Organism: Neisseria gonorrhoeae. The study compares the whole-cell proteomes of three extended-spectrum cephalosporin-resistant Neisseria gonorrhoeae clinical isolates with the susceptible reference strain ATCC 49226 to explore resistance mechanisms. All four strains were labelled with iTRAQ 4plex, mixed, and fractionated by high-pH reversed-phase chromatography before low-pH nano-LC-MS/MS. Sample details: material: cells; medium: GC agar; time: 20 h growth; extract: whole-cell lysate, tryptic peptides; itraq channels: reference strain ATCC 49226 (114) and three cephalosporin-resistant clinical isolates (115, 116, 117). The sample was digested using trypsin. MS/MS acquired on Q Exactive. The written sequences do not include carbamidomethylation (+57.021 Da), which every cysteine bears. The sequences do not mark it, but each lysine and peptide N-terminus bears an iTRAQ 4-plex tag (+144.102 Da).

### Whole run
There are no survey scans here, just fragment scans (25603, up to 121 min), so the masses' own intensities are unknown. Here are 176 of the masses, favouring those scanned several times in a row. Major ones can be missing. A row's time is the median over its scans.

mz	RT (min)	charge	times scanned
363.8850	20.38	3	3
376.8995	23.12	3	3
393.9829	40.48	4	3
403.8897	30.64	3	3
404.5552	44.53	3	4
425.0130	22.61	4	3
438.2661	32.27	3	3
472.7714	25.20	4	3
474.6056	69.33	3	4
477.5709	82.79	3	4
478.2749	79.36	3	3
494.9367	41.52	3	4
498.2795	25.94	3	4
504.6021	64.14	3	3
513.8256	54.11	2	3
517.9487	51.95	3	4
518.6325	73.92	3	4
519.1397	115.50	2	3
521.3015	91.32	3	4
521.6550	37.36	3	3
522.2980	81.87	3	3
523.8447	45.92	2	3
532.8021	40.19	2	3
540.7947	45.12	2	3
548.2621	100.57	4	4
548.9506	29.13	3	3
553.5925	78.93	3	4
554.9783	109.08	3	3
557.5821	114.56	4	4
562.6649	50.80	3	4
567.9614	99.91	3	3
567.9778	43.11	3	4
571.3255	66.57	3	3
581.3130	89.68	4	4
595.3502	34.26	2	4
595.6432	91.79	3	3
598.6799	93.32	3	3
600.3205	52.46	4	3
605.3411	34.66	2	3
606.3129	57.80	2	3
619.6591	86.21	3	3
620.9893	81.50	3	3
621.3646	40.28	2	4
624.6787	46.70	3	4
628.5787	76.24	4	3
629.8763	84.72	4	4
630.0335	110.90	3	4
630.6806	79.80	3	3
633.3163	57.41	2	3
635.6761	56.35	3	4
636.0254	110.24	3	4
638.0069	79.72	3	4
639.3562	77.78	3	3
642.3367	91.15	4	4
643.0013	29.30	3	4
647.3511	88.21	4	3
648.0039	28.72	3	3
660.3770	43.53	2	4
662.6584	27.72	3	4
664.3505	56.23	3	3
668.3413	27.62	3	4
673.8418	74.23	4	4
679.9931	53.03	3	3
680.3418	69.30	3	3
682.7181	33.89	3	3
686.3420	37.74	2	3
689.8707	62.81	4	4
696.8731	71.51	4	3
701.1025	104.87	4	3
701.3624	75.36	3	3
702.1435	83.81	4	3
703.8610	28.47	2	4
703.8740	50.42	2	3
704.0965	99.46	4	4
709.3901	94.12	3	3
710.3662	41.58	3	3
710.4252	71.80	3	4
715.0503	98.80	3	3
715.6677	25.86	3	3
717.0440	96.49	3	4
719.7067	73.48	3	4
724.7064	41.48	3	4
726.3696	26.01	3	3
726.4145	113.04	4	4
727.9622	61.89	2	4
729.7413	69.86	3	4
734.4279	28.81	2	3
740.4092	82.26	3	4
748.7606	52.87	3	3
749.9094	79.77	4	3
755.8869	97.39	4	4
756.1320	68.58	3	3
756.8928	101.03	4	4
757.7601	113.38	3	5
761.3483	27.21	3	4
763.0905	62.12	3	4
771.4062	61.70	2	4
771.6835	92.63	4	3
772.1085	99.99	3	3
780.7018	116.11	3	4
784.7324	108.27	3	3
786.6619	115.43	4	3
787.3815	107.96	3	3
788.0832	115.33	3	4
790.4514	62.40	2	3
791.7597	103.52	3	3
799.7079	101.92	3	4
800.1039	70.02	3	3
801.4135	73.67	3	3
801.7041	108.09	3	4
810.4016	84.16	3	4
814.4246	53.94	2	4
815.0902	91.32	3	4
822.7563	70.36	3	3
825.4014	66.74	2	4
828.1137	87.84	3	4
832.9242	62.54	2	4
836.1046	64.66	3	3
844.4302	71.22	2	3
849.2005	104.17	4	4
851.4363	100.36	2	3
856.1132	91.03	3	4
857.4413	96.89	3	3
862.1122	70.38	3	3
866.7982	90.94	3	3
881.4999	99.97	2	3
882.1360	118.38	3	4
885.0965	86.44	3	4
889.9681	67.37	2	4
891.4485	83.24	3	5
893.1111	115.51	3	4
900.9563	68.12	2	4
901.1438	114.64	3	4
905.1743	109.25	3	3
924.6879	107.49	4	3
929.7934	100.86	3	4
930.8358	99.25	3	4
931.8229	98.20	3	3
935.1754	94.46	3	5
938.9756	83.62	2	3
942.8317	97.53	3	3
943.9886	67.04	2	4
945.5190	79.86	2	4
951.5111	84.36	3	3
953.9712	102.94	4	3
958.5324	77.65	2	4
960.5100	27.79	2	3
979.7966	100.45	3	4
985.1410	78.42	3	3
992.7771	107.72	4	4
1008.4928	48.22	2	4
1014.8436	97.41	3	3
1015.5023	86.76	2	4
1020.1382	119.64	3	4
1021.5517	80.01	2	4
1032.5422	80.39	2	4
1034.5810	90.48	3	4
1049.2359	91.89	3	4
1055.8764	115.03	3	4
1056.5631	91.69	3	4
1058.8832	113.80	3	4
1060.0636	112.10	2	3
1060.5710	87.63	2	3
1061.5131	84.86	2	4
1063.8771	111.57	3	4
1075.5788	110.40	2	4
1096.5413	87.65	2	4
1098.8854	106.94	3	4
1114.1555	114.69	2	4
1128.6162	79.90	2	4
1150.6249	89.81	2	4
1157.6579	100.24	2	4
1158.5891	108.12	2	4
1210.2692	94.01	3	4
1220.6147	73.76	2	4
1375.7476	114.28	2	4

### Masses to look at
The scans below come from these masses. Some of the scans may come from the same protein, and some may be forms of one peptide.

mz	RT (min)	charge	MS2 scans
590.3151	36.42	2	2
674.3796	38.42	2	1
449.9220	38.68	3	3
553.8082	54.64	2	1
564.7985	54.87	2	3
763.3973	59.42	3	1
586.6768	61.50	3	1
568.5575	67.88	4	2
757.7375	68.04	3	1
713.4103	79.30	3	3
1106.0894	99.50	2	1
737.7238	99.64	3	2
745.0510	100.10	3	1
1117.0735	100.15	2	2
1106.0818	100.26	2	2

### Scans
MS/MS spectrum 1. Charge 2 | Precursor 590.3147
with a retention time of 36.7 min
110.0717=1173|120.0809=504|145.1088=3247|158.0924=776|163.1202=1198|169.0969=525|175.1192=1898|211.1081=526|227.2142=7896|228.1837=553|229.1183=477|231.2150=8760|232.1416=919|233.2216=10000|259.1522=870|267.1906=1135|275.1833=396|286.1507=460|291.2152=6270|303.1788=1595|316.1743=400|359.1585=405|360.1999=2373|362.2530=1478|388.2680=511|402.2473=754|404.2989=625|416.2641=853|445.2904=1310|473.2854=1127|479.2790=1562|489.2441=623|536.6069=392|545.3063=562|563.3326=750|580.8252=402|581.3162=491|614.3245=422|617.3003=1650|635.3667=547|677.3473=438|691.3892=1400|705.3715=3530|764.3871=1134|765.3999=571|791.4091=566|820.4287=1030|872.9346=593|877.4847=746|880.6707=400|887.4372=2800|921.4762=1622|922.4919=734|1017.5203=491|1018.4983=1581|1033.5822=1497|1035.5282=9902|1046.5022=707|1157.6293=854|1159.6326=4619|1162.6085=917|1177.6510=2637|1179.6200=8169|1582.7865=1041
Fragment matches: 175.1192 [y1 +R] | 232.1416 [y2 +G] | 303.1788 [y3 +A] | 416.2641 [y4 +I] | 563.3326 [y5 +F] | 691.3892 [y6 +Q] | 820.4287 [y7 +E] | 921.4762 [y8 +T] | 259.1522 [b1 +N] | 360.1999 [b2 +T] | 489.2441 [b3 +E] | 617.3003 [b4 +Q] | 158.0924 [y1-NH3] | 286.1507 [y3-NH3] | 581.3162 [precursor-H2O^2+] | 1179.6200 [precursor] | 120.0809 [immonium F] | 145.1088 [cleaved tag]
What it could be:
1. NTEQFIAGR, 0.99
From: Predicted ATPase (AAA+ superfamily) (NCTC11421_01630, A0A378VWU1)

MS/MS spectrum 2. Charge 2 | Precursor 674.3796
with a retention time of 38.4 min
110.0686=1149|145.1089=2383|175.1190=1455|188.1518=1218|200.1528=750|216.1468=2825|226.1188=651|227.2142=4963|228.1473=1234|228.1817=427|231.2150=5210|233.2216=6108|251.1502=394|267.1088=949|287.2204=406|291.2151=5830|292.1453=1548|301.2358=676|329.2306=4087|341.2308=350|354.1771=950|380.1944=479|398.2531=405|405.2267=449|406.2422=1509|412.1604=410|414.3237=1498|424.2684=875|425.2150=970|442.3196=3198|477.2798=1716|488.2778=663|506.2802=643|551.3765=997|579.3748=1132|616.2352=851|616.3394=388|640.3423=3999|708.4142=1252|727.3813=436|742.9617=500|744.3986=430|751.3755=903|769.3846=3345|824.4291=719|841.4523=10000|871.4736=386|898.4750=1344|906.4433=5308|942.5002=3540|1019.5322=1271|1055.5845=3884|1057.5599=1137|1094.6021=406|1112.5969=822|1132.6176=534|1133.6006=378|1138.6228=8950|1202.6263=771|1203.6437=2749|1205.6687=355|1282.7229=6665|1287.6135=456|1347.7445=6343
Fragment matches: 291.2151 [y1 +K] | 406.2422 [y2 +D] | 477.2798 [y3 +A] | 640.3423 [y4 +Y] | 769.3846 [y5 +E] | 906.4433 [y6 +H] | 1019.5322 [y7 +L] | 1132.6176 [y8 +L] | 216.1468 [b1 +A] | 329.2306 [b2 +L] | 442.3196 [b3 +L] | 579.3748 [b4 +H] | 708.4142 [b5 +E] | 871.4736 [b6 +Y] | 751.3755 [y5-H2O] | 188.1518 [a1] | 301.2358 [a2] | 414.3237 [a3] | 551.3765 [a4] | 1347.7445 [precursor] | 380.1944 [internal-LHE] | 145.1089 [cleaved tag]
What it could be:
1. ALLHEYADK, 0.99
From: Predicted ATPase (AAA+ superfamily) (NCTC11421_01630, A0A378VWU1)
Probable second peptide in the scan: M[+15.9949]ITPQQAIER (2+, m/z 673.86): 175.1190 [y1] | 405.2267 [b2] | 506.2802 [b3] | 616.3394 [y5] | 744.3986 [y6] | 841.4523 [y7] | 942.5002 [y8] | 1055.5845 [y9]

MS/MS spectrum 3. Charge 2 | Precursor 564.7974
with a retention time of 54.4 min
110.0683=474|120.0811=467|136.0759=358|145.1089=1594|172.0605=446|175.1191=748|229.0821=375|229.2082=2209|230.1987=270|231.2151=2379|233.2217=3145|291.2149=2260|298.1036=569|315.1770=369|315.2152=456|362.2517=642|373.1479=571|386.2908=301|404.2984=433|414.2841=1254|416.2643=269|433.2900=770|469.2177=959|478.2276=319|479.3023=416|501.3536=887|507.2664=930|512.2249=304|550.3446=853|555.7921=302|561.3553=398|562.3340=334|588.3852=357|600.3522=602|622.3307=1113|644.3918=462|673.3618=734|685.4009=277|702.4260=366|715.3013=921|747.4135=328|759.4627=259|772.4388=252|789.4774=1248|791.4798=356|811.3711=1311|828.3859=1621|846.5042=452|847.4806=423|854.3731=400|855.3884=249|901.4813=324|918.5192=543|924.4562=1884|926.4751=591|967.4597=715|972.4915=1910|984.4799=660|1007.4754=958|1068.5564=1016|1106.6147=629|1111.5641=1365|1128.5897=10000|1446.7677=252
Fragment matches: 175.1191 [y1 +R] | 507.2664 [y4 +FQG] | 315.2152 [b2 +IG] | 622.3307 [b5 +GLD[+21.9819]] | 854.3731 [y8-NH3] | 230.1987 [a1] | 555.7921 [precursor-H2O^2+] | 1128.5897 [precursor] | 120.0811 [immonium F] | 145.1089 [cleaved tag]
What it could be:
1. IGGLDFQGR + a sodium ion in place of a proton (+21.982 Da) (site open), 0.30
2. other, 0.70
From: Glutamate--cysteine ligase (gshA, A0A1D3FNH4), if the peptide is right

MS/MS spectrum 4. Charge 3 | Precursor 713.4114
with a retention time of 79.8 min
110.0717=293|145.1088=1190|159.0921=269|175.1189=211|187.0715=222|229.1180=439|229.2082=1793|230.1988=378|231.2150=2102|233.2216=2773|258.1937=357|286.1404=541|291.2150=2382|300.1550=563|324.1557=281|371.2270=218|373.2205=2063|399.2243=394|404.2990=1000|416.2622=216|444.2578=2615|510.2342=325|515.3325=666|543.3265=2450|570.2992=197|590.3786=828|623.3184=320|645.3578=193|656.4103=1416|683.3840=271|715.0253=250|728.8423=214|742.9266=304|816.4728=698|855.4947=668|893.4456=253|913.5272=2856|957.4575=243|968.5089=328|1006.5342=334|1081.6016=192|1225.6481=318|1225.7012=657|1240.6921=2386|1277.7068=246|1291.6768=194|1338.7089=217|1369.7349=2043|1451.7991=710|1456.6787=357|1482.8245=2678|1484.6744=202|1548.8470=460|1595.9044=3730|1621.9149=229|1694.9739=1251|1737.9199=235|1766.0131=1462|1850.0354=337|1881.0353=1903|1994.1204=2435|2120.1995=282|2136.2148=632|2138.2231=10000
Fragment matches: 291.2150 [y1 +K] | 404.2990 [y2 +I] | 590.3786 [y3 +W] | 816.4728 [y5 +PE] | 913.5272 [y6 +P] | 1240.6921 [y9 +GNR] | 1369.7349 [y10 +E] | 1482.8245 [y11 +I] | 1595.9044 [y12 +L] | 1694.9739 [y13 +V] | 1766.0131 [y14 +A] | 1881.0353 [y15 +D] | 258.1937 [b1 +L] | 373.2205 [b2 +D] | 444.2578 [b3 +A] | 543.3265 [b4 +V] | 656.4103 [b5 +L] | 1225.7012 [b10] | 1548.8470 [b13 +PPE] | 230.1988 [a1] | 416.2622 [a3] | 515.3325 [a4] | 2138.2231 [precursor] | 187.0715 [internal-DA] | 286.1404 [internal-DAV] | 300.1550 [internal-IEG] | 324.1557 [internal-PPE] | 399.2243 [internal-DAVL] | 510.2342 [internal-PPEW] | 623.3184 [internal-PPEWI] | 159.0921 [immonium W] | 145.1088 [cleaved tag]
What it could be:
1. LDAVLIEGNRPPEWIK, 0.99
From: UPF0102 protein NGO_1987 (NGO_1987, Q5F5E2)

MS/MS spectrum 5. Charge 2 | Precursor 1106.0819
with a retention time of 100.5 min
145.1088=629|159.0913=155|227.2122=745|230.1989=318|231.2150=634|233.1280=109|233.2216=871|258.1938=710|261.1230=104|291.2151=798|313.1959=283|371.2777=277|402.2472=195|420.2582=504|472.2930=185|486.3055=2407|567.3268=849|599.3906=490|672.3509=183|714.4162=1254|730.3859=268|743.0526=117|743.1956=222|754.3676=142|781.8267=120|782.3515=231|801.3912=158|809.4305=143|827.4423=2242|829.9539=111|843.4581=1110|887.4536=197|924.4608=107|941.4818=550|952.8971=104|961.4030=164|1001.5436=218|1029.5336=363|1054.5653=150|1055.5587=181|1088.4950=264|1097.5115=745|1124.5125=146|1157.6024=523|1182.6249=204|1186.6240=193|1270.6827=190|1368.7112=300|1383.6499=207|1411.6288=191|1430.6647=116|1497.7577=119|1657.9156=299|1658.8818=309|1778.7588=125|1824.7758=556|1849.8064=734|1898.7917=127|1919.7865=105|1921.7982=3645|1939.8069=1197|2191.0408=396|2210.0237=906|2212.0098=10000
Fragment matches: 291.2151 [y1 +K] | 420.2582 [y2 +E] | 567.3268 [y3 +F] | 730.3859 [y4 +Y] | 827.4423 [y5 +P] | 941.4818 [y6 +N] | 1054.5653 [y7 +I] | 1182.6249 [y8 +Q] | 1368.7112 [y9 +W] | 1497.7577 [y10 +E] | 258.1938 [b1 +L] | 371.2777 [b2 +I] | 486.3055 [b3 +D] | 599.3906 [b4 +I] | 714.4162 [b5 +D] | 843.4581 [b6 +E] | 1029.5336 [b7 +W] | 1157.6024 [b8 +Q] | 1270.6827 [b9 +I] | 402.2472 [y2-H2O] | 809.4305 [y5-H2O] | 924.4608 [y6-NH3] | 230.1989 [a1] | 1001.5436 [a7] | 159.0913 [immonium W] | 145.1088 [cleaved tag]
What it could be:
1. LIDIDEWQINPYFEK, 0.99
From: Glutamate--cysteine ligase (gshA, A0A1D3FNH4)

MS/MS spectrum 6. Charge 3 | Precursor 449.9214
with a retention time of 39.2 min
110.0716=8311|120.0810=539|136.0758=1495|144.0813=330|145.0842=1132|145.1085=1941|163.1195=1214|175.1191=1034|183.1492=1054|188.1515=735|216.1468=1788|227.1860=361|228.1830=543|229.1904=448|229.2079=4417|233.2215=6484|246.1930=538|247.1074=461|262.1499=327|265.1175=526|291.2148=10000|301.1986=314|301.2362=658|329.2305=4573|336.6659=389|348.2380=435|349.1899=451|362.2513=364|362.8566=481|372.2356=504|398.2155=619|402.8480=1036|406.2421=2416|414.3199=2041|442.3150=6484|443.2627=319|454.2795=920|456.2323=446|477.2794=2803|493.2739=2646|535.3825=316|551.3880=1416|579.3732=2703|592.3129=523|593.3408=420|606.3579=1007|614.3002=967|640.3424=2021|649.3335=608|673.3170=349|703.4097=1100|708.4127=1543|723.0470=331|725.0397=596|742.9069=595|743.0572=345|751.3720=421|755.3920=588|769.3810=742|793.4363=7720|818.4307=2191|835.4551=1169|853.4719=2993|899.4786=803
The same neutral mass as scan 2, in a different charge state. Shared peaks include that scan's b3, b4, b5, y1, y2, y3, y4 and y5.
Fragment matches: 291.2148 [y1 +K] | 406.2421 [y2 +D] | 477.2794 [y3 +A] | 640.3424 [y4 +Y] | 769.3810 [y5 +E] | 216.1468 [b1 +A] | 329.2305 [b2 +L] | 442.3150 [b3 +L] | 579.3732 [b4 +H] | 708.4127 [b5 +E] | 751.3720 [y5-H2O] | 853.4719 [b6-H2O] | 188.1515 [a1] | 301.2362 [a2] | 414.3199 [a3] | 493.2739 [internal-LLHE] | 110.0716 [immonium H] | 136.0758 [immonium Y] | 145.1085 [cleaved tag]
What it could be:
1. ALLHEYADK, 0.99
From: Predicted ATPase (AAA+ superfamily) (NCTC11421_01630, A0A378VWU1)

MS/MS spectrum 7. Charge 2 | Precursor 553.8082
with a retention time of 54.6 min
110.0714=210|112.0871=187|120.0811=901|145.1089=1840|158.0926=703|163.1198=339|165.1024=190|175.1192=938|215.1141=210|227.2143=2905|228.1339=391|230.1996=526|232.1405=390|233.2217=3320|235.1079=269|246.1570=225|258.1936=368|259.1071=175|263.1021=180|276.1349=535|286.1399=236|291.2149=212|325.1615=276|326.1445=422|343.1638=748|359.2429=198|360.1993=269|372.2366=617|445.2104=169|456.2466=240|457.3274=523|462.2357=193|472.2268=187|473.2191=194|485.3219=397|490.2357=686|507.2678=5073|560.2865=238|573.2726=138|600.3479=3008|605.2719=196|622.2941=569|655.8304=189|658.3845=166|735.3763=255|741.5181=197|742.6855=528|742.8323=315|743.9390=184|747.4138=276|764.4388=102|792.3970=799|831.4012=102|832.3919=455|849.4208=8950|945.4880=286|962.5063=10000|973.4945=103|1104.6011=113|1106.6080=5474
Fragment matches: 175.1192 [y1 +R] | 232.1405 [y2 +G] | 360.1993 [y3 +Q] | 507.2678 [y4 +F] | 622.2941 [y5 +D] | 735.3763 [y6 +L] | 792.3970 [y7 +G] | 849.4208 [y8 +G] | 258.1936 [b1 +I] | 372.2366 [b3 +GG] | 485.3219 [b4 +L] | 600.3479 [b5 +D] | 747.4138 [b6 +F] | 158.0926 [y1-NH3] | 215.1141 [y2-NH3] | 605.2719 [y5-NH3] | 832.3919 [y8-NH3] | 230.1996 [a1] | 457.3274 [a4] | 1106.6080 [precursor] | 228.1339 [internal-GGL] | 235.1079 [internal-DF-CO] | 263.1021 [internal-DF] | 276.1349 [internal-FQ] | 286.1399 [internal-GLD] | 343.1638 [internal-GGLD] | 112.0871 [immonium R-NH3] | 120.0811 [immonium F] | 145.1089 [cleaved tag]
What it could be:
1. IGGLDFQGR, 0.99
From: Glutamate--cysteine ligase (gshA, A0A1D3FNH4)

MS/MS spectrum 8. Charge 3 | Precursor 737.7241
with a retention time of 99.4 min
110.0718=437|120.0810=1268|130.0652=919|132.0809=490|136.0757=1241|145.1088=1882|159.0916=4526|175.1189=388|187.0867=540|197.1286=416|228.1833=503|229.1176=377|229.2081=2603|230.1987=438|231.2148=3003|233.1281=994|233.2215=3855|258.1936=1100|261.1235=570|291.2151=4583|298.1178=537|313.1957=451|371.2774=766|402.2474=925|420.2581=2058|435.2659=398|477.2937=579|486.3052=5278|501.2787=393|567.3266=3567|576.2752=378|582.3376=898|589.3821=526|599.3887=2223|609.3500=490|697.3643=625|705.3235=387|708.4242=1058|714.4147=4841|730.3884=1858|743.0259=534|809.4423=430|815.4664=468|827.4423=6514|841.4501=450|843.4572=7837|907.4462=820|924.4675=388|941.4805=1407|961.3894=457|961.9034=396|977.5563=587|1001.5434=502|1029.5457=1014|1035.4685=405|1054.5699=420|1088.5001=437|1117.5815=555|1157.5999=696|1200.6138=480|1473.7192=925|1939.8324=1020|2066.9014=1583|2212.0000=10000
Same neutral mass as scan 5, in a different charge state. Shared peaks include scan 5's b8, y1, y2, y3, y4, y5, y6 and y7.
Fragment matches: 291.2151 [y1 +K] | 420.2581 [y2 +E] | 567.3266 [y3 +F] | 730.3884 [y4 +Y] | 827.4423 [y5 +P] | 941.4805 [y6 +N] | 1054.5699 [y7 +I] | 258.1936 [b1 +L] | 371.2774 [b2 +I] | 486.3052 [b3 +D] | 599.3887 [b4 +I] | 714.4147 [b5 +D] | 843.4572 [b6 +E] | 1029.5457 [b7 +W] | 1157.5999 [b8 +Q] | 402.2474 [y2-H2O] | 924.4675 [y6-NH3] | 230.1987 [a1] | 815.4664 [a6] | 1001.5434 [a7] | 229.1176 [internal-ID] | 233.1281 [internal-PY-CO] | 261.1235 [internal-PY] | 120.0810 [immonium F] | 136.0757 [immonium Y] | 159.0916 [immonium W] | 145.1088 [cleaved tag]
What it could be:
1. LIDIDEWQINPYFEK, 0.99
From: Glutamate--cysteine ligase (gshA, A0A1D3FNH4)

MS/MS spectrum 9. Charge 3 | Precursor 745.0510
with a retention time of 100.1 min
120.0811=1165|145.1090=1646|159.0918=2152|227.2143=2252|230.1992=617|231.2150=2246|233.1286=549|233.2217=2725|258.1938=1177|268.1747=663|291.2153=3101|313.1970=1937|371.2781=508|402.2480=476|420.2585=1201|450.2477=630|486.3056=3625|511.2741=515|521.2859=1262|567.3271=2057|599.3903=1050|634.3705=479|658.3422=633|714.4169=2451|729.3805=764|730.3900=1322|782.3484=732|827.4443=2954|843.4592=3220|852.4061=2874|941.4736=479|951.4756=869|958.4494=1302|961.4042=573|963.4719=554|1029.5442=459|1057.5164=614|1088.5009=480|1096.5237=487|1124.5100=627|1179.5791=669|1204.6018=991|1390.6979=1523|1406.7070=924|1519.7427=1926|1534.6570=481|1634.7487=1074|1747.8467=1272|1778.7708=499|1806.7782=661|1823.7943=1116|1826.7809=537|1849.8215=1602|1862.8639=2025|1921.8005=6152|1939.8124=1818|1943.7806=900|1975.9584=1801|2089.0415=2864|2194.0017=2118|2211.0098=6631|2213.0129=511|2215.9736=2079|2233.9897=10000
Fragment matches: no ion series assigned
What it could be: no confident match

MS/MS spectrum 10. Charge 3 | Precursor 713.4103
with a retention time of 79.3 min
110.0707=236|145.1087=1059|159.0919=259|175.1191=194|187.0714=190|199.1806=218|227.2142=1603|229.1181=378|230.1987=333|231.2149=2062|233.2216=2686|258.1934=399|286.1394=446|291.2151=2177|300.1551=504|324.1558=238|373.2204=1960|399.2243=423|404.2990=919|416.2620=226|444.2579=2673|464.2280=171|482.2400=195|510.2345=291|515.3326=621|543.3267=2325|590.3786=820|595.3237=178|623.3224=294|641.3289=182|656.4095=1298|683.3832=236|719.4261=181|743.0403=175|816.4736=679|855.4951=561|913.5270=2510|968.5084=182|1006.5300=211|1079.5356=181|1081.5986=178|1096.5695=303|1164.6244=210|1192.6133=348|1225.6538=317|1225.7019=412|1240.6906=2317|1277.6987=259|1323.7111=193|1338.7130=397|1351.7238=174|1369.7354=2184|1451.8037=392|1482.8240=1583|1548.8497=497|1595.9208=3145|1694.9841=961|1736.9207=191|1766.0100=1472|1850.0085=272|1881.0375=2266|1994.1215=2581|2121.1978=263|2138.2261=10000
The same precursor as scan 4. Shared peaks include that scan's y5, y6, y9, y10, y11, y13, y14 and y15.
Fragment matches: 291.2151 [y1 +K] | 404.2990 [y2 +I] | 590.3786 [y3 +W] | 719.4261 [y4 +E] | 816.4736 [y5 +P] | 913.5270 [y6 +P] | 1240.6906 [y9 +GNR] | 1369.7354 [y10 +E] | 1482.8240 [y11 +I] | 1694.9841 [y13 +VL] | 1766.0100 [y14 +A] | 1881.0375 [y15 +D] | 258.1934 [b1 +L] | 373.2204 [b2 +D] | 444.2579 [b3 +A] | 543.3267 [b4 +V] | 656.4095 [b5 +L] | 1225.7019 [b10] | 1548.8497 [b13 +PPE] | 1351.7238 [y10-H2O] | 230.1987 [a1] | 416.2620 [a3] | 515.3326 [a4] | 2138.2261 [precursor] | 187.0714 [internal-DA] | 286.1394 [internal-DAV] | 300.1551 [internal-IEG] | 324.1558 [internal-PPE] | 399.2243 [internal-DAVL] | 510.2345 [internal-PPEW] | 623.3224 [internal-PPEWI] | 159.0919 [immonium W] | 145.1087 [cleaved tag]
What it could be:
1. LDAVLIEGNRPPEWIK, 0.99
From: UPF0102 protein NGO_1987 (NGO_1987, Q5F5E2)

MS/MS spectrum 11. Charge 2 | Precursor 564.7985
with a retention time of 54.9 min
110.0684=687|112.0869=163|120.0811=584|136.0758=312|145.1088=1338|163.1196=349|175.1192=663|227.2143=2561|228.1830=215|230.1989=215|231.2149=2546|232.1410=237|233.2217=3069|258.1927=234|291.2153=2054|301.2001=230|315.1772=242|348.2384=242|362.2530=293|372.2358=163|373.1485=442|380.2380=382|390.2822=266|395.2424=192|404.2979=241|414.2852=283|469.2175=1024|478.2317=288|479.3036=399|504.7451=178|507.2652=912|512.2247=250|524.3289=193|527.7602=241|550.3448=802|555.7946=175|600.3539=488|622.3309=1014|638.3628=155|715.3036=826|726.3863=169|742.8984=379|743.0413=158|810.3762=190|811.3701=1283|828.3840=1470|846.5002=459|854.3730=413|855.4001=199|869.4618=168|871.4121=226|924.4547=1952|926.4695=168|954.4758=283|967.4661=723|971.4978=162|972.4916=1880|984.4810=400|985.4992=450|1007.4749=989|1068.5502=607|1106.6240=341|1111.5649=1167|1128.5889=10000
Fragment matches: 175.1192 [y1 +R] | 232.1410 [y2 +G] | 507.2652 [y4 +FQ] | 871.4121 [y8] | 258.1927 [b1 +I] | 372.2358 [b3 +GG] | 622.3309 [b5 +LD[+21.9819]] | 954.4758 [b8 +FQG] | 854.3730 [y8-NH3] | 230.1989 [a1] | 555.7946 [precursor-H2O^2+] | 1128.5889 [precursor] | 112.0869 [immonium R-NH3] | 120.0811 [immonium F] | 145.1088 [cleaved tag]
What it could be:
1. IGGLDFQGR and a sodium ion in place of a proton (+21.982 Da), position not fixed by the fragments, 0.40
2. other, 0.60
From: Glutamate--cysteine ligase (gshA, A0A1D3FNH4), if the peptide is right

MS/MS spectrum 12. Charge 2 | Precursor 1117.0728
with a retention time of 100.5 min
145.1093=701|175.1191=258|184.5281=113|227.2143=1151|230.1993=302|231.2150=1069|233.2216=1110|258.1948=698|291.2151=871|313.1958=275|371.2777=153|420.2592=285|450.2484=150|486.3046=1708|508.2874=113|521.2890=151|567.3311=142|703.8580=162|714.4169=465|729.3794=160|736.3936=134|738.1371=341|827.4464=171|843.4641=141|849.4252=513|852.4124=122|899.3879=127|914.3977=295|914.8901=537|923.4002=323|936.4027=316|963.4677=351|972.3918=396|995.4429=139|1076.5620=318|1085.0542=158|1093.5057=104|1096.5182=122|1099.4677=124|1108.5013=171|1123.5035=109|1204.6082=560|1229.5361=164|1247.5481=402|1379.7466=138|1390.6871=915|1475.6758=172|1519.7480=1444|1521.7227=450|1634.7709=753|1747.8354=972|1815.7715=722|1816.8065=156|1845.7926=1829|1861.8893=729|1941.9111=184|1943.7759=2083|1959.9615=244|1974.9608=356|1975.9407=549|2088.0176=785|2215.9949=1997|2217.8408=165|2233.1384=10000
Fragment matches: no ion series assigned
What it could be: not identified

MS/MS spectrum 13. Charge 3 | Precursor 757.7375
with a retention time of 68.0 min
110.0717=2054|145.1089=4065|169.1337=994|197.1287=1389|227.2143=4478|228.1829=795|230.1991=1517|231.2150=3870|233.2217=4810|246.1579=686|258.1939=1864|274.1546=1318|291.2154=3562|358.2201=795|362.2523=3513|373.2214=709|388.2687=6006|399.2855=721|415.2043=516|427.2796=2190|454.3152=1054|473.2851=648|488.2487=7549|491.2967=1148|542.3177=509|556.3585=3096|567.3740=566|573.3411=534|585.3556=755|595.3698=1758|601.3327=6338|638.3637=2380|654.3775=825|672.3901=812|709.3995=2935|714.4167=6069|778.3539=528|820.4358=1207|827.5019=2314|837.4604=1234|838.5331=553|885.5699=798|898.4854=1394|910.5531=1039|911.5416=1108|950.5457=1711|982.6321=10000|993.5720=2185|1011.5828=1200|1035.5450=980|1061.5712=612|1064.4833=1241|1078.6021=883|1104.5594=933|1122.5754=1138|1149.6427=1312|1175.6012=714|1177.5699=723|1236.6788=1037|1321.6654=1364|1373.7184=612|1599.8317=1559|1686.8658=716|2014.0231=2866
Fragment matches: 291.2154 [y1 +K] | 362.2523 [y2 +A] | 491.2967 [y3 +E] | 638.3637 [y4 +F] | 709.3995 [y5 +A] | 837.4604 [y6 +Q] | 950.5457 [y7 +L] | 1078.6021 [y8 +Q] | 1149.6427 [y9 +A] | 1236.6788 [y10 +S] | 1599.8317 [y13 +PEH] | 1686.8658 [y14 +S] | 2014.0231 [y17 +PVM] | 258.1939 [b1 +L] | 454.3152 [b3 +PV] | 585.3556 [b4 +M] | 672.3901 [b5 +S] | 898.4854 [b7 +PE] | 1035.5450 [b8 +H] | 1122.5754 [b9 +S] | 1321.6654 [b11 +AQ] | 473.2851 [y3-H2O] | 820.4358 [y6-NH3] | 1061.5712 [y8-NH3] | 654.3775 [b5-H2O] | 1104.5594 [b9-H2O] | 1175.6012 [b10-H2O] | 230.1991 [a1] | 415.2043 [internal-PVMS] | 110.0717 [immonium H] | 145.1089 [cleaved tag]
What it could be:
1. LPVMSPEHSAQLQAFEAK, 0.99
From: Glutamate--cysteine ligase (gshA, A0A1D3FNH4)

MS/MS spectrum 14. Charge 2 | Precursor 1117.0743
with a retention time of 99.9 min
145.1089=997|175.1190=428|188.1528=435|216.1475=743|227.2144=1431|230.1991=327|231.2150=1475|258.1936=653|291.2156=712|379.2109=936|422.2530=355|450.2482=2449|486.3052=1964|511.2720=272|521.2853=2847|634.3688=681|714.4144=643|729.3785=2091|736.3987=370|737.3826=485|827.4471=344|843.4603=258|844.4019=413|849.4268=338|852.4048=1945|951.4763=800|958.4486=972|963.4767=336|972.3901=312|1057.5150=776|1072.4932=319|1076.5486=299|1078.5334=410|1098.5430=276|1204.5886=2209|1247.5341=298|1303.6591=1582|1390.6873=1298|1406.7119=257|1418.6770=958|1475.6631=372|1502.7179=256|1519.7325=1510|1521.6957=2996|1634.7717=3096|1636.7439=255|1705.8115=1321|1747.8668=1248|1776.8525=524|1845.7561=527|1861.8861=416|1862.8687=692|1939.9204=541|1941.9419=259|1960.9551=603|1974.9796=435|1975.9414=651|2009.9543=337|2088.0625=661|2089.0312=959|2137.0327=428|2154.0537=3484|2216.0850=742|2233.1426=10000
Against scan 8, this peptide measures about 21.98 Da heavier. The peaks in common include that scan's b1, b3, b5, b6 and y1. Moved by the same mass: that scan's y5 to 849.4268, y6 to 963.4767, y7 to 1076.5486.
Fragment matches: 291.2156 [y1 +K] | 849.4268 [y5] | 963.4767 [y6 +N] | 1076.5486 [y7 +I] | 1390.6873 [y9 +WQ] | 1519.7325 [y10 +E] | 1634.7717 [y11 +D] | 1747.8668 [y12 +I] | 1862.8687 [y13 +D] | 1975.9414 [y14 +I] | 258.1936 [b1 +L] | 486.3052 [b3 +ID] | 714.4144 [b5 +ID] | 843.4603 [b6 +E] | 1502.7179 [y10-NH3] | 230.1991 [a1] | 2233.1426 [precursor] | 145.1089 [cleaved tag]
What it could be:
1. LIDIDEWQINPYFEK, carrying a sodium ion in place of a proton (+21.982 Da) at an undetermined site, 0.90
From: Glutamate--cysteine ligase (gshA, A0A1D3FNH4)

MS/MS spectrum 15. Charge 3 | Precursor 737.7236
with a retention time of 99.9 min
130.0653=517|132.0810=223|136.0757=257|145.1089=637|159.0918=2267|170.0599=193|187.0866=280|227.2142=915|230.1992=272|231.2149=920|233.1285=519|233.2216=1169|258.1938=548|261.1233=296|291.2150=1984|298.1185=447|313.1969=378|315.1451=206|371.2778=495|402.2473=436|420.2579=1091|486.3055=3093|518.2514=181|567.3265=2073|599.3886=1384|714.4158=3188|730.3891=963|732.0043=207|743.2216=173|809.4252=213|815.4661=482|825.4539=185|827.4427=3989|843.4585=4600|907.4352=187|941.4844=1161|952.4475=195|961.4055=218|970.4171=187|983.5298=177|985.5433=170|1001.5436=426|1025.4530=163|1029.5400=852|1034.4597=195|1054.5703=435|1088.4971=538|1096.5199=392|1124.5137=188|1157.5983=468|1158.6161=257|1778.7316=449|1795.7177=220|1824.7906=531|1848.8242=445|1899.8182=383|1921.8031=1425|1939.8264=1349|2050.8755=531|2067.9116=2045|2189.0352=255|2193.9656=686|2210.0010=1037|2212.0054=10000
The same neutral mass as scan 5, at another charge. Recurring here: that scan's b8, y1, y2, y3, y4, y5, y6 and y7.
Fragment matches: 291.2150 [y1 +K] | 420.2579 [y2 +E] | 567.3265 [y3 +F] | 730.3891 [y4 +Y] | 827.4427 [y5 +P] | 941.4844 [y6 +N] | 1054.5703 [y7 +I] | 258.1938 [b1 +L] | 371.2778 [b2 +I] | 486.3055 [b3 +D] | 599.3886 [b4 +I] | 714.4158 [b5 +D] | 843.4585 [b6 +E] | 1029.5400 [b7 +W] | 1157.5983 [b8 +Q] | 402.2473 [y2-H2O] | 809.4252 [y5-H2O] | 825.4539 [b6-H2O] | 230.1992 [a1] | 815.4661 [a6] | 1001.5436 [a7] | 233.1285 [internal-PY-CO] | 261.1233 [internal-PY] | 315.1451 [internal-WQ] | 136.0757 [immonium Y] | 159.0918 [immonium W] | 145.1089 [cleaved tag]
What it could be:
1. LIDIDEWQINPYFEK, 0.99
From: Glutamate--cysteine ligase (gshA, A0A1D3FNH4)

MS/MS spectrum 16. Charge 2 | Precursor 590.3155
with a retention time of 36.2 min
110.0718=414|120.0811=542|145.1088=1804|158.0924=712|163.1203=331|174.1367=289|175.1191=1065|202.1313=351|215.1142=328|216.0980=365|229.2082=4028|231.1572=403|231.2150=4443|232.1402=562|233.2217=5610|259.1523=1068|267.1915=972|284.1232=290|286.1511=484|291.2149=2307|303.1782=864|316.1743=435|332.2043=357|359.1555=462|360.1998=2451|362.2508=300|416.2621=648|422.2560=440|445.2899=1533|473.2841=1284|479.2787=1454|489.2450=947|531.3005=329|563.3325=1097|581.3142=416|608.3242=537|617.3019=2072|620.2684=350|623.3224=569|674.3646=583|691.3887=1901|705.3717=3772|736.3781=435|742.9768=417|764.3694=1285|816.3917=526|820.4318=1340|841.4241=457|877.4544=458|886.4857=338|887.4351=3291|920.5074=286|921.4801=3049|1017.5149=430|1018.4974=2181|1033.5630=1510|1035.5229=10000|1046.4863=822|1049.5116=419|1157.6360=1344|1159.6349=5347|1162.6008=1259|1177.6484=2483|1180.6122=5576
Same precursor as scan 1. Shared peaks include scan 1's y1, y2, y3, y4, y5, y6, y7 and y8.
Fragment matches: 175.1191 [y1 +R] | 232.1402 [y2 +G] | 303.1782 [y3 +A] | 416.2621 [y4 +I] | 563.3325 [y5 +F] | 691.3887 [y6 +Q] | 820.4318 [y7 +E] | 921.4801 [y8 +T] | 259.1523 [b1 +N] | 360.1998 [b2 +T] | 489.2450 [b3 +E] | 617.3019 [b4 +Q] | 764.3694 [b5 +F] | 877.4544 [b6 +I] | 158.0924 [y1-NH3] | 215.1142 [y2-NH3] | 286.1511 [y3-NH3] | 674.3646 [y6-NH3] | 231.1572 [a1] | 332.2043 [a2] | 736.3781 [a5] | 581.3142 [precursor-H2O^2+] | 359.1555 [internal-TEQ] | 120.0811 [immonium F] | 145.1088 [cleaved tag]
What it could be:
1. NTEQFIAGR, 0.99
From: Predicted ATPase (AAA+ superfamily) (NCTC11421_01630, A0A378VWU1)

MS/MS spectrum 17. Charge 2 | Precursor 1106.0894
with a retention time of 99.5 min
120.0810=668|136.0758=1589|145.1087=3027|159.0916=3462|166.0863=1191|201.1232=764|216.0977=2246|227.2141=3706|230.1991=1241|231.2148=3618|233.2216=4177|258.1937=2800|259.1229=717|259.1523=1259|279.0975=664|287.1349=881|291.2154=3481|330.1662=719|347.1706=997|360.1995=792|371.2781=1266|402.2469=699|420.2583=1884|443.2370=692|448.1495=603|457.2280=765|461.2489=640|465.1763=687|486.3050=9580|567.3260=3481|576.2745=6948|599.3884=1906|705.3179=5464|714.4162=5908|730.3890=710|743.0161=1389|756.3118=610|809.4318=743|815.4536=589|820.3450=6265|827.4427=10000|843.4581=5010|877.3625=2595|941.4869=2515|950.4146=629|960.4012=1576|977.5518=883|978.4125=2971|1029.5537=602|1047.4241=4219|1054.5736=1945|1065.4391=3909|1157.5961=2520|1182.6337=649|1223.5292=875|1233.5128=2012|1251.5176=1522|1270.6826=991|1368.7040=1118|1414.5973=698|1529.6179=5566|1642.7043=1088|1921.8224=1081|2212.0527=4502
The same neutral mass as scan 8, in a different charge state and at about the same time. The peaks in common include that scan's b8, y1, y2, y3, y4, y5, y6 and y7.
Fragment matches: 291.2154 [y1 +K] | 420.2583 [y2 +E] | 567.3260 [y3 +F] | 730.3890 [y4 +Y] | 827.4427 [y5 +P] | 941.4869 [y6 +N] | 1054.5736 [y7 +I] | 1182.6337 [y8 +Q] | 1368.7040 [y9 +W] | 258.1937 [b1 +L] | 371.2781 [b2 +I] | 486.3050 [b3 +D] | 599.3884 [b4 +I] | 714.4162 [b5 +D] | 843.4581 [b6 +E] | 1157.5961 [b8 +WQ] | 1270.6826 [b9 +I] | 402.2469 [y2-H2O] | 809.4318 [y5-H2O] | 230.1991 [a1] | 457.2280 [internal-IDID] | 120.0810 [immonium F] | 136.0758 [immonium Y] | 159.0916 [immonium W] | 145.1087 [cleaved tag]
What it could be:
1. LIDIDEWQINPYFEK, 0.90
From: Glutamate--cysteine ligase (gshA, A0A1D3FNH4)

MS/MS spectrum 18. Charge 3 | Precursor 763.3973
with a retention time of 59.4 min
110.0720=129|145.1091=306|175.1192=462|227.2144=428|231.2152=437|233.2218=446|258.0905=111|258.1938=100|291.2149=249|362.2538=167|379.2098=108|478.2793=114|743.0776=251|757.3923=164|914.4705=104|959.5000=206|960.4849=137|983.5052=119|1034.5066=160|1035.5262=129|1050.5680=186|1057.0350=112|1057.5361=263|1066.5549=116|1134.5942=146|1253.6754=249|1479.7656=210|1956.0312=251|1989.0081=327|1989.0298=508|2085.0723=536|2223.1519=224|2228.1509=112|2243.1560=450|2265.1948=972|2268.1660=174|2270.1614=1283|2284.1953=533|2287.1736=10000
Fragment matches: 291.2149 [y1 +K] | 362.2538 [y2 +A] | 258.1938 [b1 +L] | 914.4705 [b7] | 757.3923 [precursor-H2O^3+] | 110.0720 [immonium H] | 145.1091 [cleaved tag]
What it could be:
1. LPVM[+15.9949]SPEHSAQ[+0.9840]LQAFEAK, 0.25
2. LPVM[+15.9949]SPEHSAQLQ[+0.9840]AFEAK, 0.20
3. other, 0.55
From: Glutamate--cysteine ligase (gshA, A0A1D3FNH4), if the peptide is right

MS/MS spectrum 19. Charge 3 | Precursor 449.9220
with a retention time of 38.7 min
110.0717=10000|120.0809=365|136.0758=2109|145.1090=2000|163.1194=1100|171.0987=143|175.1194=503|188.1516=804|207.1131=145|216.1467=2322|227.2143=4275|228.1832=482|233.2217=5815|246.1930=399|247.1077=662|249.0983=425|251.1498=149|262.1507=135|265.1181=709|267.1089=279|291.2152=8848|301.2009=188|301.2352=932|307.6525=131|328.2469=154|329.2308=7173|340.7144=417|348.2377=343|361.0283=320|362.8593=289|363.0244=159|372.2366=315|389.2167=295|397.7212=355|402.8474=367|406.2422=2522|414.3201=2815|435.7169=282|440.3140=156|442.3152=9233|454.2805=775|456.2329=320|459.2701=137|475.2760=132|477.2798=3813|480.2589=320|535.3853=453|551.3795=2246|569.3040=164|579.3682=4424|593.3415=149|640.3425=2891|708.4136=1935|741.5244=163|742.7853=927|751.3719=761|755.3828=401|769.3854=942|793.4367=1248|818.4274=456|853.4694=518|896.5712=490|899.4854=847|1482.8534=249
The same neutral mass as scan 2, at another charge and at about the same time. The peaks in common include scan 2's b3, b4, b5, y1, y2, y3, y4 and y5.
Fragment matches: 291.2152 [y1 +K] | 406.2422 [y2 +D] | 477.2798 [y3 +A] | 640.3425 [y4 +Y] | 769.3854 [y5 +E] | 216.1467 [b1 +A] | 329.2308 [b2 +L] | 442.3152 [b3 +L] | 579.3682 [b4 +H] | 708.4136 [b5 +E] | 389.2167 [y2-NH3] | 459.2701 [y3-H2O] | 751.3719 [y5-H2O] | 853.4694 [b6-H2O] | 188.1516 [a1] | 301.2352 [a2] | 414.3201 [a3] | 551.3795 [a4] | 249.0983 [internal-HE-H2O] | 251.1498 [internal-LH] | 267.1089 [internal-HE] | 110.0717 [immonium H] | 136.0758 [immonium Y] | 145.1090 [cleaved tag]
What it could be:
1. ALLHEYADK, 0.99
From: Predicted ATPase (AAA+ superfamily) (NCTC11421_01630, A0A378VWU1)

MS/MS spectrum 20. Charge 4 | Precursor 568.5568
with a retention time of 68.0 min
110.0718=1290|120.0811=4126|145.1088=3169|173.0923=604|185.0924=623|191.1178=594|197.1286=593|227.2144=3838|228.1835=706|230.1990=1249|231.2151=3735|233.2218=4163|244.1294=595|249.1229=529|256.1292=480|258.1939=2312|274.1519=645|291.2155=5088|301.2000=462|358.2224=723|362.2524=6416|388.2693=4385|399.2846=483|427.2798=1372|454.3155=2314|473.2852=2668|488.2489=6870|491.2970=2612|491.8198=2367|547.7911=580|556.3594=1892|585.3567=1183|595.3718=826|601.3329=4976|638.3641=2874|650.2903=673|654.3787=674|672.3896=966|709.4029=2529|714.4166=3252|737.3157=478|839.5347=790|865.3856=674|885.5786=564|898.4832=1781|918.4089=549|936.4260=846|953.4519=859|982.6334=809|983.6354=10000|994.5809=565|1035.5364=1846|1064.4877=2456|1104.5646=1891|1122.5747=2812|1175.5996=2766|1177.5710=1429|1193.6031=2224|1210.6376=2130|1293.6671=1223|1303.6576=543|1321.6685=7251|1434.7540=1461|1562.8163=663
The same neutral mass as scan 13, at another charge and at about the same time. Shared peaks include scan 13's b8, b9, b11, y1, y2, y3, y4 and y5.
Fragment matches: 291.2155 [y1 +K] | 362.2524 [y2 +A] | 491.2970 [y3 +E] | 638.3641 [y4 +F] | 709.4029 [y5 +A] | 258.1939 [b1 +L] | 454.3155 [b3 +PV] | 585.3567 [b4 +M] | 672.3896 [b5 +S] | 898.4832 [b7 +PE] | 1035.5364 [b8 +H] | 1122.5747 [b9 +S] | 1193.6031 [b10 +A] | 1321.6685 [b11 +Q] | 1434.7540 [b12 +L] | 1562.8163 [b13 +Q] | 473.2852 [y3-H2O] | 654.3787 [b5-H2O] | 1104.5646 [b9-H2O] | 1175.5996 [b10-H2O] | 1303.6576 [b11-H2O] | 230.1990 [a1] | 185.0924 [internal-SP] | 197.1286 [internal-PV] | 650.2903 [internal-PEHSAQ] | 110.0718 [immonium H] | 120.0811 [immonium F] | 145.1088 [cleaved tag]
What it could be:
1. LPVMSPEHSAQLQAFEAK, 0.99
From: Glutamate--cysteine ligase (gshA, A0A1D3FNH4)
Probable second peptide in the scan: EVDIIITTAAIPGKPAPK (4+, m/z 567.35): 388.2693 [y2] | 488.2489 [b3] | 556.3594 [y4] | 601.3329 [b4] | 714.4166 [b5] | 885.5786 [y6] | 982.6334 [y7]

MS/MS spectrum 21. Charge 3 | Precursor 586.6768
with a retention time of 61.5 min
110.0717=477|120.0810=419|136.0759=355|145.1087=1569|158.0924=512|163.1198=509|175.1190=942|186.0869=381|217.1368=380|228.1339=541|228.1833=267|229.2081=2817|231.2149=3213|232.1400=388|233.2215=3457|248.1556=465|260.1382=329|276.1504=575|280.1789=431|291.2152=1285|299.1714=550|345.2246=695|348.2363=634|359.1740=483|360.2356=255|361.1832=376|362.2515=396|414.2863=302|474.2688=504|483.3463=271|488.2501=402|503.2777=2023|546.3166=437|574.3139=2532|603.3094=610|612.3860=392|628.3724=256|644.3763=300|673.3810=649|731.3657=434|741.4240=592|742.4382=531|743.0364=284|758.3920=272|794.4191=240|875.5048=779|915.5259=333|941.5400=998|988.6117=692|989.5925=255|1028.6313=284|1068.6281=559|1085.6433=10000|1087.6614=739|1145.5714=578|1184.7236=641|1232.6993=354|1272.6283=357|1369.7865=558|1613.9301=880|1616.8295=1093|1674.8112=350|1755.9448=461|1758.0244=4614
Fragment matches: 175.1190 [y1 +R] | 232.1400 [y2 +G] | 345.2246 [y3 +I] | 474.2688 [y4 +E] | 603.3094 [y5 +E] | 875.5048 [y6 +K] | 1085.6433 [y8 +PL] | 1184.7236 [y9 +V] | 628.3724 [y10^2+ +A] | 1369.7865 [y11 +N] | 276.1504 [b1 +M] | 503.2777 [b3 +LN] | 574.3139 [b4 +A] | 673.3810 [b5 +V] | 158.0924 [y1-NH3] | 1068.6281 [y8-NH3] | 248.1556 [a1] | 546.3166 [a4] | 1758.0244 [precursor] | 299.1714 [internal-LNA] | 612.3860 [internal-PLKE] | 644.3763 [internal-LKEE] | 741.4240 [internal-PLKEE] | 145.1087 [cleaved tag]
What it could be:
1. MLNAVPLKEEIGR, 0.99
From: Leucyl/phenylalanyl-tRNA--protein transferase (aat, Q5F5Z0)

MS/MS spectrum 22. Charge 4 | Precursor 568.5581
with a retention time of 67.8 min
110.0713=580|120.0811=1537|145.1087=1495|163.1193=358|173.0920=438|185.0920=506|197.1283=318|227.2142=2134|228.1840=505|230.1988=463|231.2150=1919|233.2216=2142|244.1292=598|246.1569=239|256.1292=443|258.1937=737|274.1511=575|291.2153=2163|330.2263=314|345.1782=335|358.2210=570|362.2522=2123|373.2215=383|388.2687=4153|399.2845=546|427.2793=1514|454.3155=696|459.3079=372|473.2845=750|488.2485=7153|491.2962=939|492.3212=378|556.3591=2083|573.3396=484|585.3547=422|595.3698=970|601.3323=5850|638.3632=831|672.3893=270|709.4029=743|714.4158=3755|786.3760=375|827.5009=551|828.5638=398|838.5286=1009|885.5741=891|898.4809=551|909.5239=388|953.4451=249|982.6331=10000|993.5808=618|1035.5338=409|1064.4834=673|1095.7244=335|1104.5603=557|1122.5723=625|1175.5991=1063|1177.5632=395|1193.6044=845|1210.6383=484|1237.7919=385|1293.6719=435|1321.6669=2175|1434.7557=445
The same precursor as scan 20 and at about the same time. The peaks in common include scan 20's b10, b11, b12, y1, y2, y3, y4 and y5.
Fragment matches: 291.2153 [y1 +K] | 362.2522 [y2 +A] | 491.2962 [y3 +E] | 638.3632 [y4 +F] | 709.4029 [y5 +A] | 258.1937 [b1 +L] | 454.3155 [b3 +PV] | 585.3547 [b4 +M] | 672.3893 [b5 +S] | 898.4809 [b7 +PE] | 1035.5338 [b8 +H] | 1122.5723 [b9 +S] | 1193.6044 [b10 +A] | 1321.6669 [b11 +Q] | 1434.7557 [b12 +L] | 473.2845 [y3-H2O] | 1104.5603 [b9-H2O] | 1175.5991 [b10-H2O] | 230.1988 [a1] | 1293.6719 [a11] | 110.0713 [immonium H] | 120.0811 [immonium F] | 145.1087 [cleaved tag]
What it could be:
1. LPVMSPEHSAQLQAFEAK, 0.99
From: Glutamate--cysteine ligase (gshA, A0A1D3FNH4)
Probable second peptide in the scan: EVDIIITTAAIPGKPAPK (4+, m/z 567.35): 373.2215 [b2] | 388.2687 [y2] | 459.3079 [y3] | 488.2485 [b3] | 556.3591 [y4] | 601.3323 [b4] | 714.4158 [b5] | 827.5009 [b6] | 885.5741 [y6] | 982.6331 [y7] | 1237.7919 [y10]

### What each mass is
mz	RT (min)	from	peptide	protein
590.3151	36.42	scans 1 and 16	NTEQFIAGR	Predicted ATPase (AAA+ superfamily) (A0A378VWU1)
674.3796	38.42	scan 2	ALLHEYADK	Predicted ATPase (AAA+ superfamily) (A0A378VWU1)
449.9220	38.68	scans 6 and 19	ALLHEYADK	Predicted ATPase (AAA+ superfamily) (A0A378VWU1)
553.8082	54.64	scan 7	IGGLDFQGR	gshA
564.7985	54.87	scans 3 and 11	IGGLDFQGR, carrying a sodium ion in place of a proton (+21.982 Da) at an undetermined site (only a guess)	gshA, if the peptide is right
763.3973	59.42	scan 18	LPVM[+15.9949]SPEHSAQ[+0.9840]LQAFEAK (only a guess)	gshA, if the peptide is right
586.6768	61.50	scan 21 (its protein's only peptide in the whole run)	MLNAVPLKEEIGR	aat (rests on one peptide)
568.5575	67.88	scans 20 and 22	LPVMSPEHSAQLQAFEAK	gshA
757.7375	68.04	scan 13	LPVMSPEHSAQLQAFEAK	gshA
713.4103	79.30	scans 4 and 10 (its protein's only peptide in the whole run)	LDAVLIEGNRPPEWIK	NGO_1987 (rests on one peptide)
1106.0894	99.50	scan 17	LIDIDEWQINPYFEK	gshA
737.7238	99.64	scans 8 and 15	LIDIDEWQINPYFEK	gshA
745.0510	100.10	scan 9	unknown	-
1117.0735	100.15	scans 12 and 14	LIDIDEWQINPYFEK + a sodium ion in place of a proton (+21.982 Da) (site open)	gshA
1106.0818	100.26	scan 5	LIDIDEWQINPYFEK	gshA

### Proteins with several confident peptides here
- Scans 1, 2, 6, 16 and 19: 2 peptides of Predicted ATPase (AAA+ superfamily) (NCTC11421_01630, A0A378VWU1). These scans cover residues 44-52 and 73-81 of its 299 residues.
- Scans 5, 7, 8, 13, 14, 15, 17, 20 and 22: 3 peptides of Glutamate--cysteine ligase (gshA, A0A1D3FNH4). These scans cover residues 3-20 and 225-248 of its 449 residues. Scans 3, 11 and 18 may belong here too.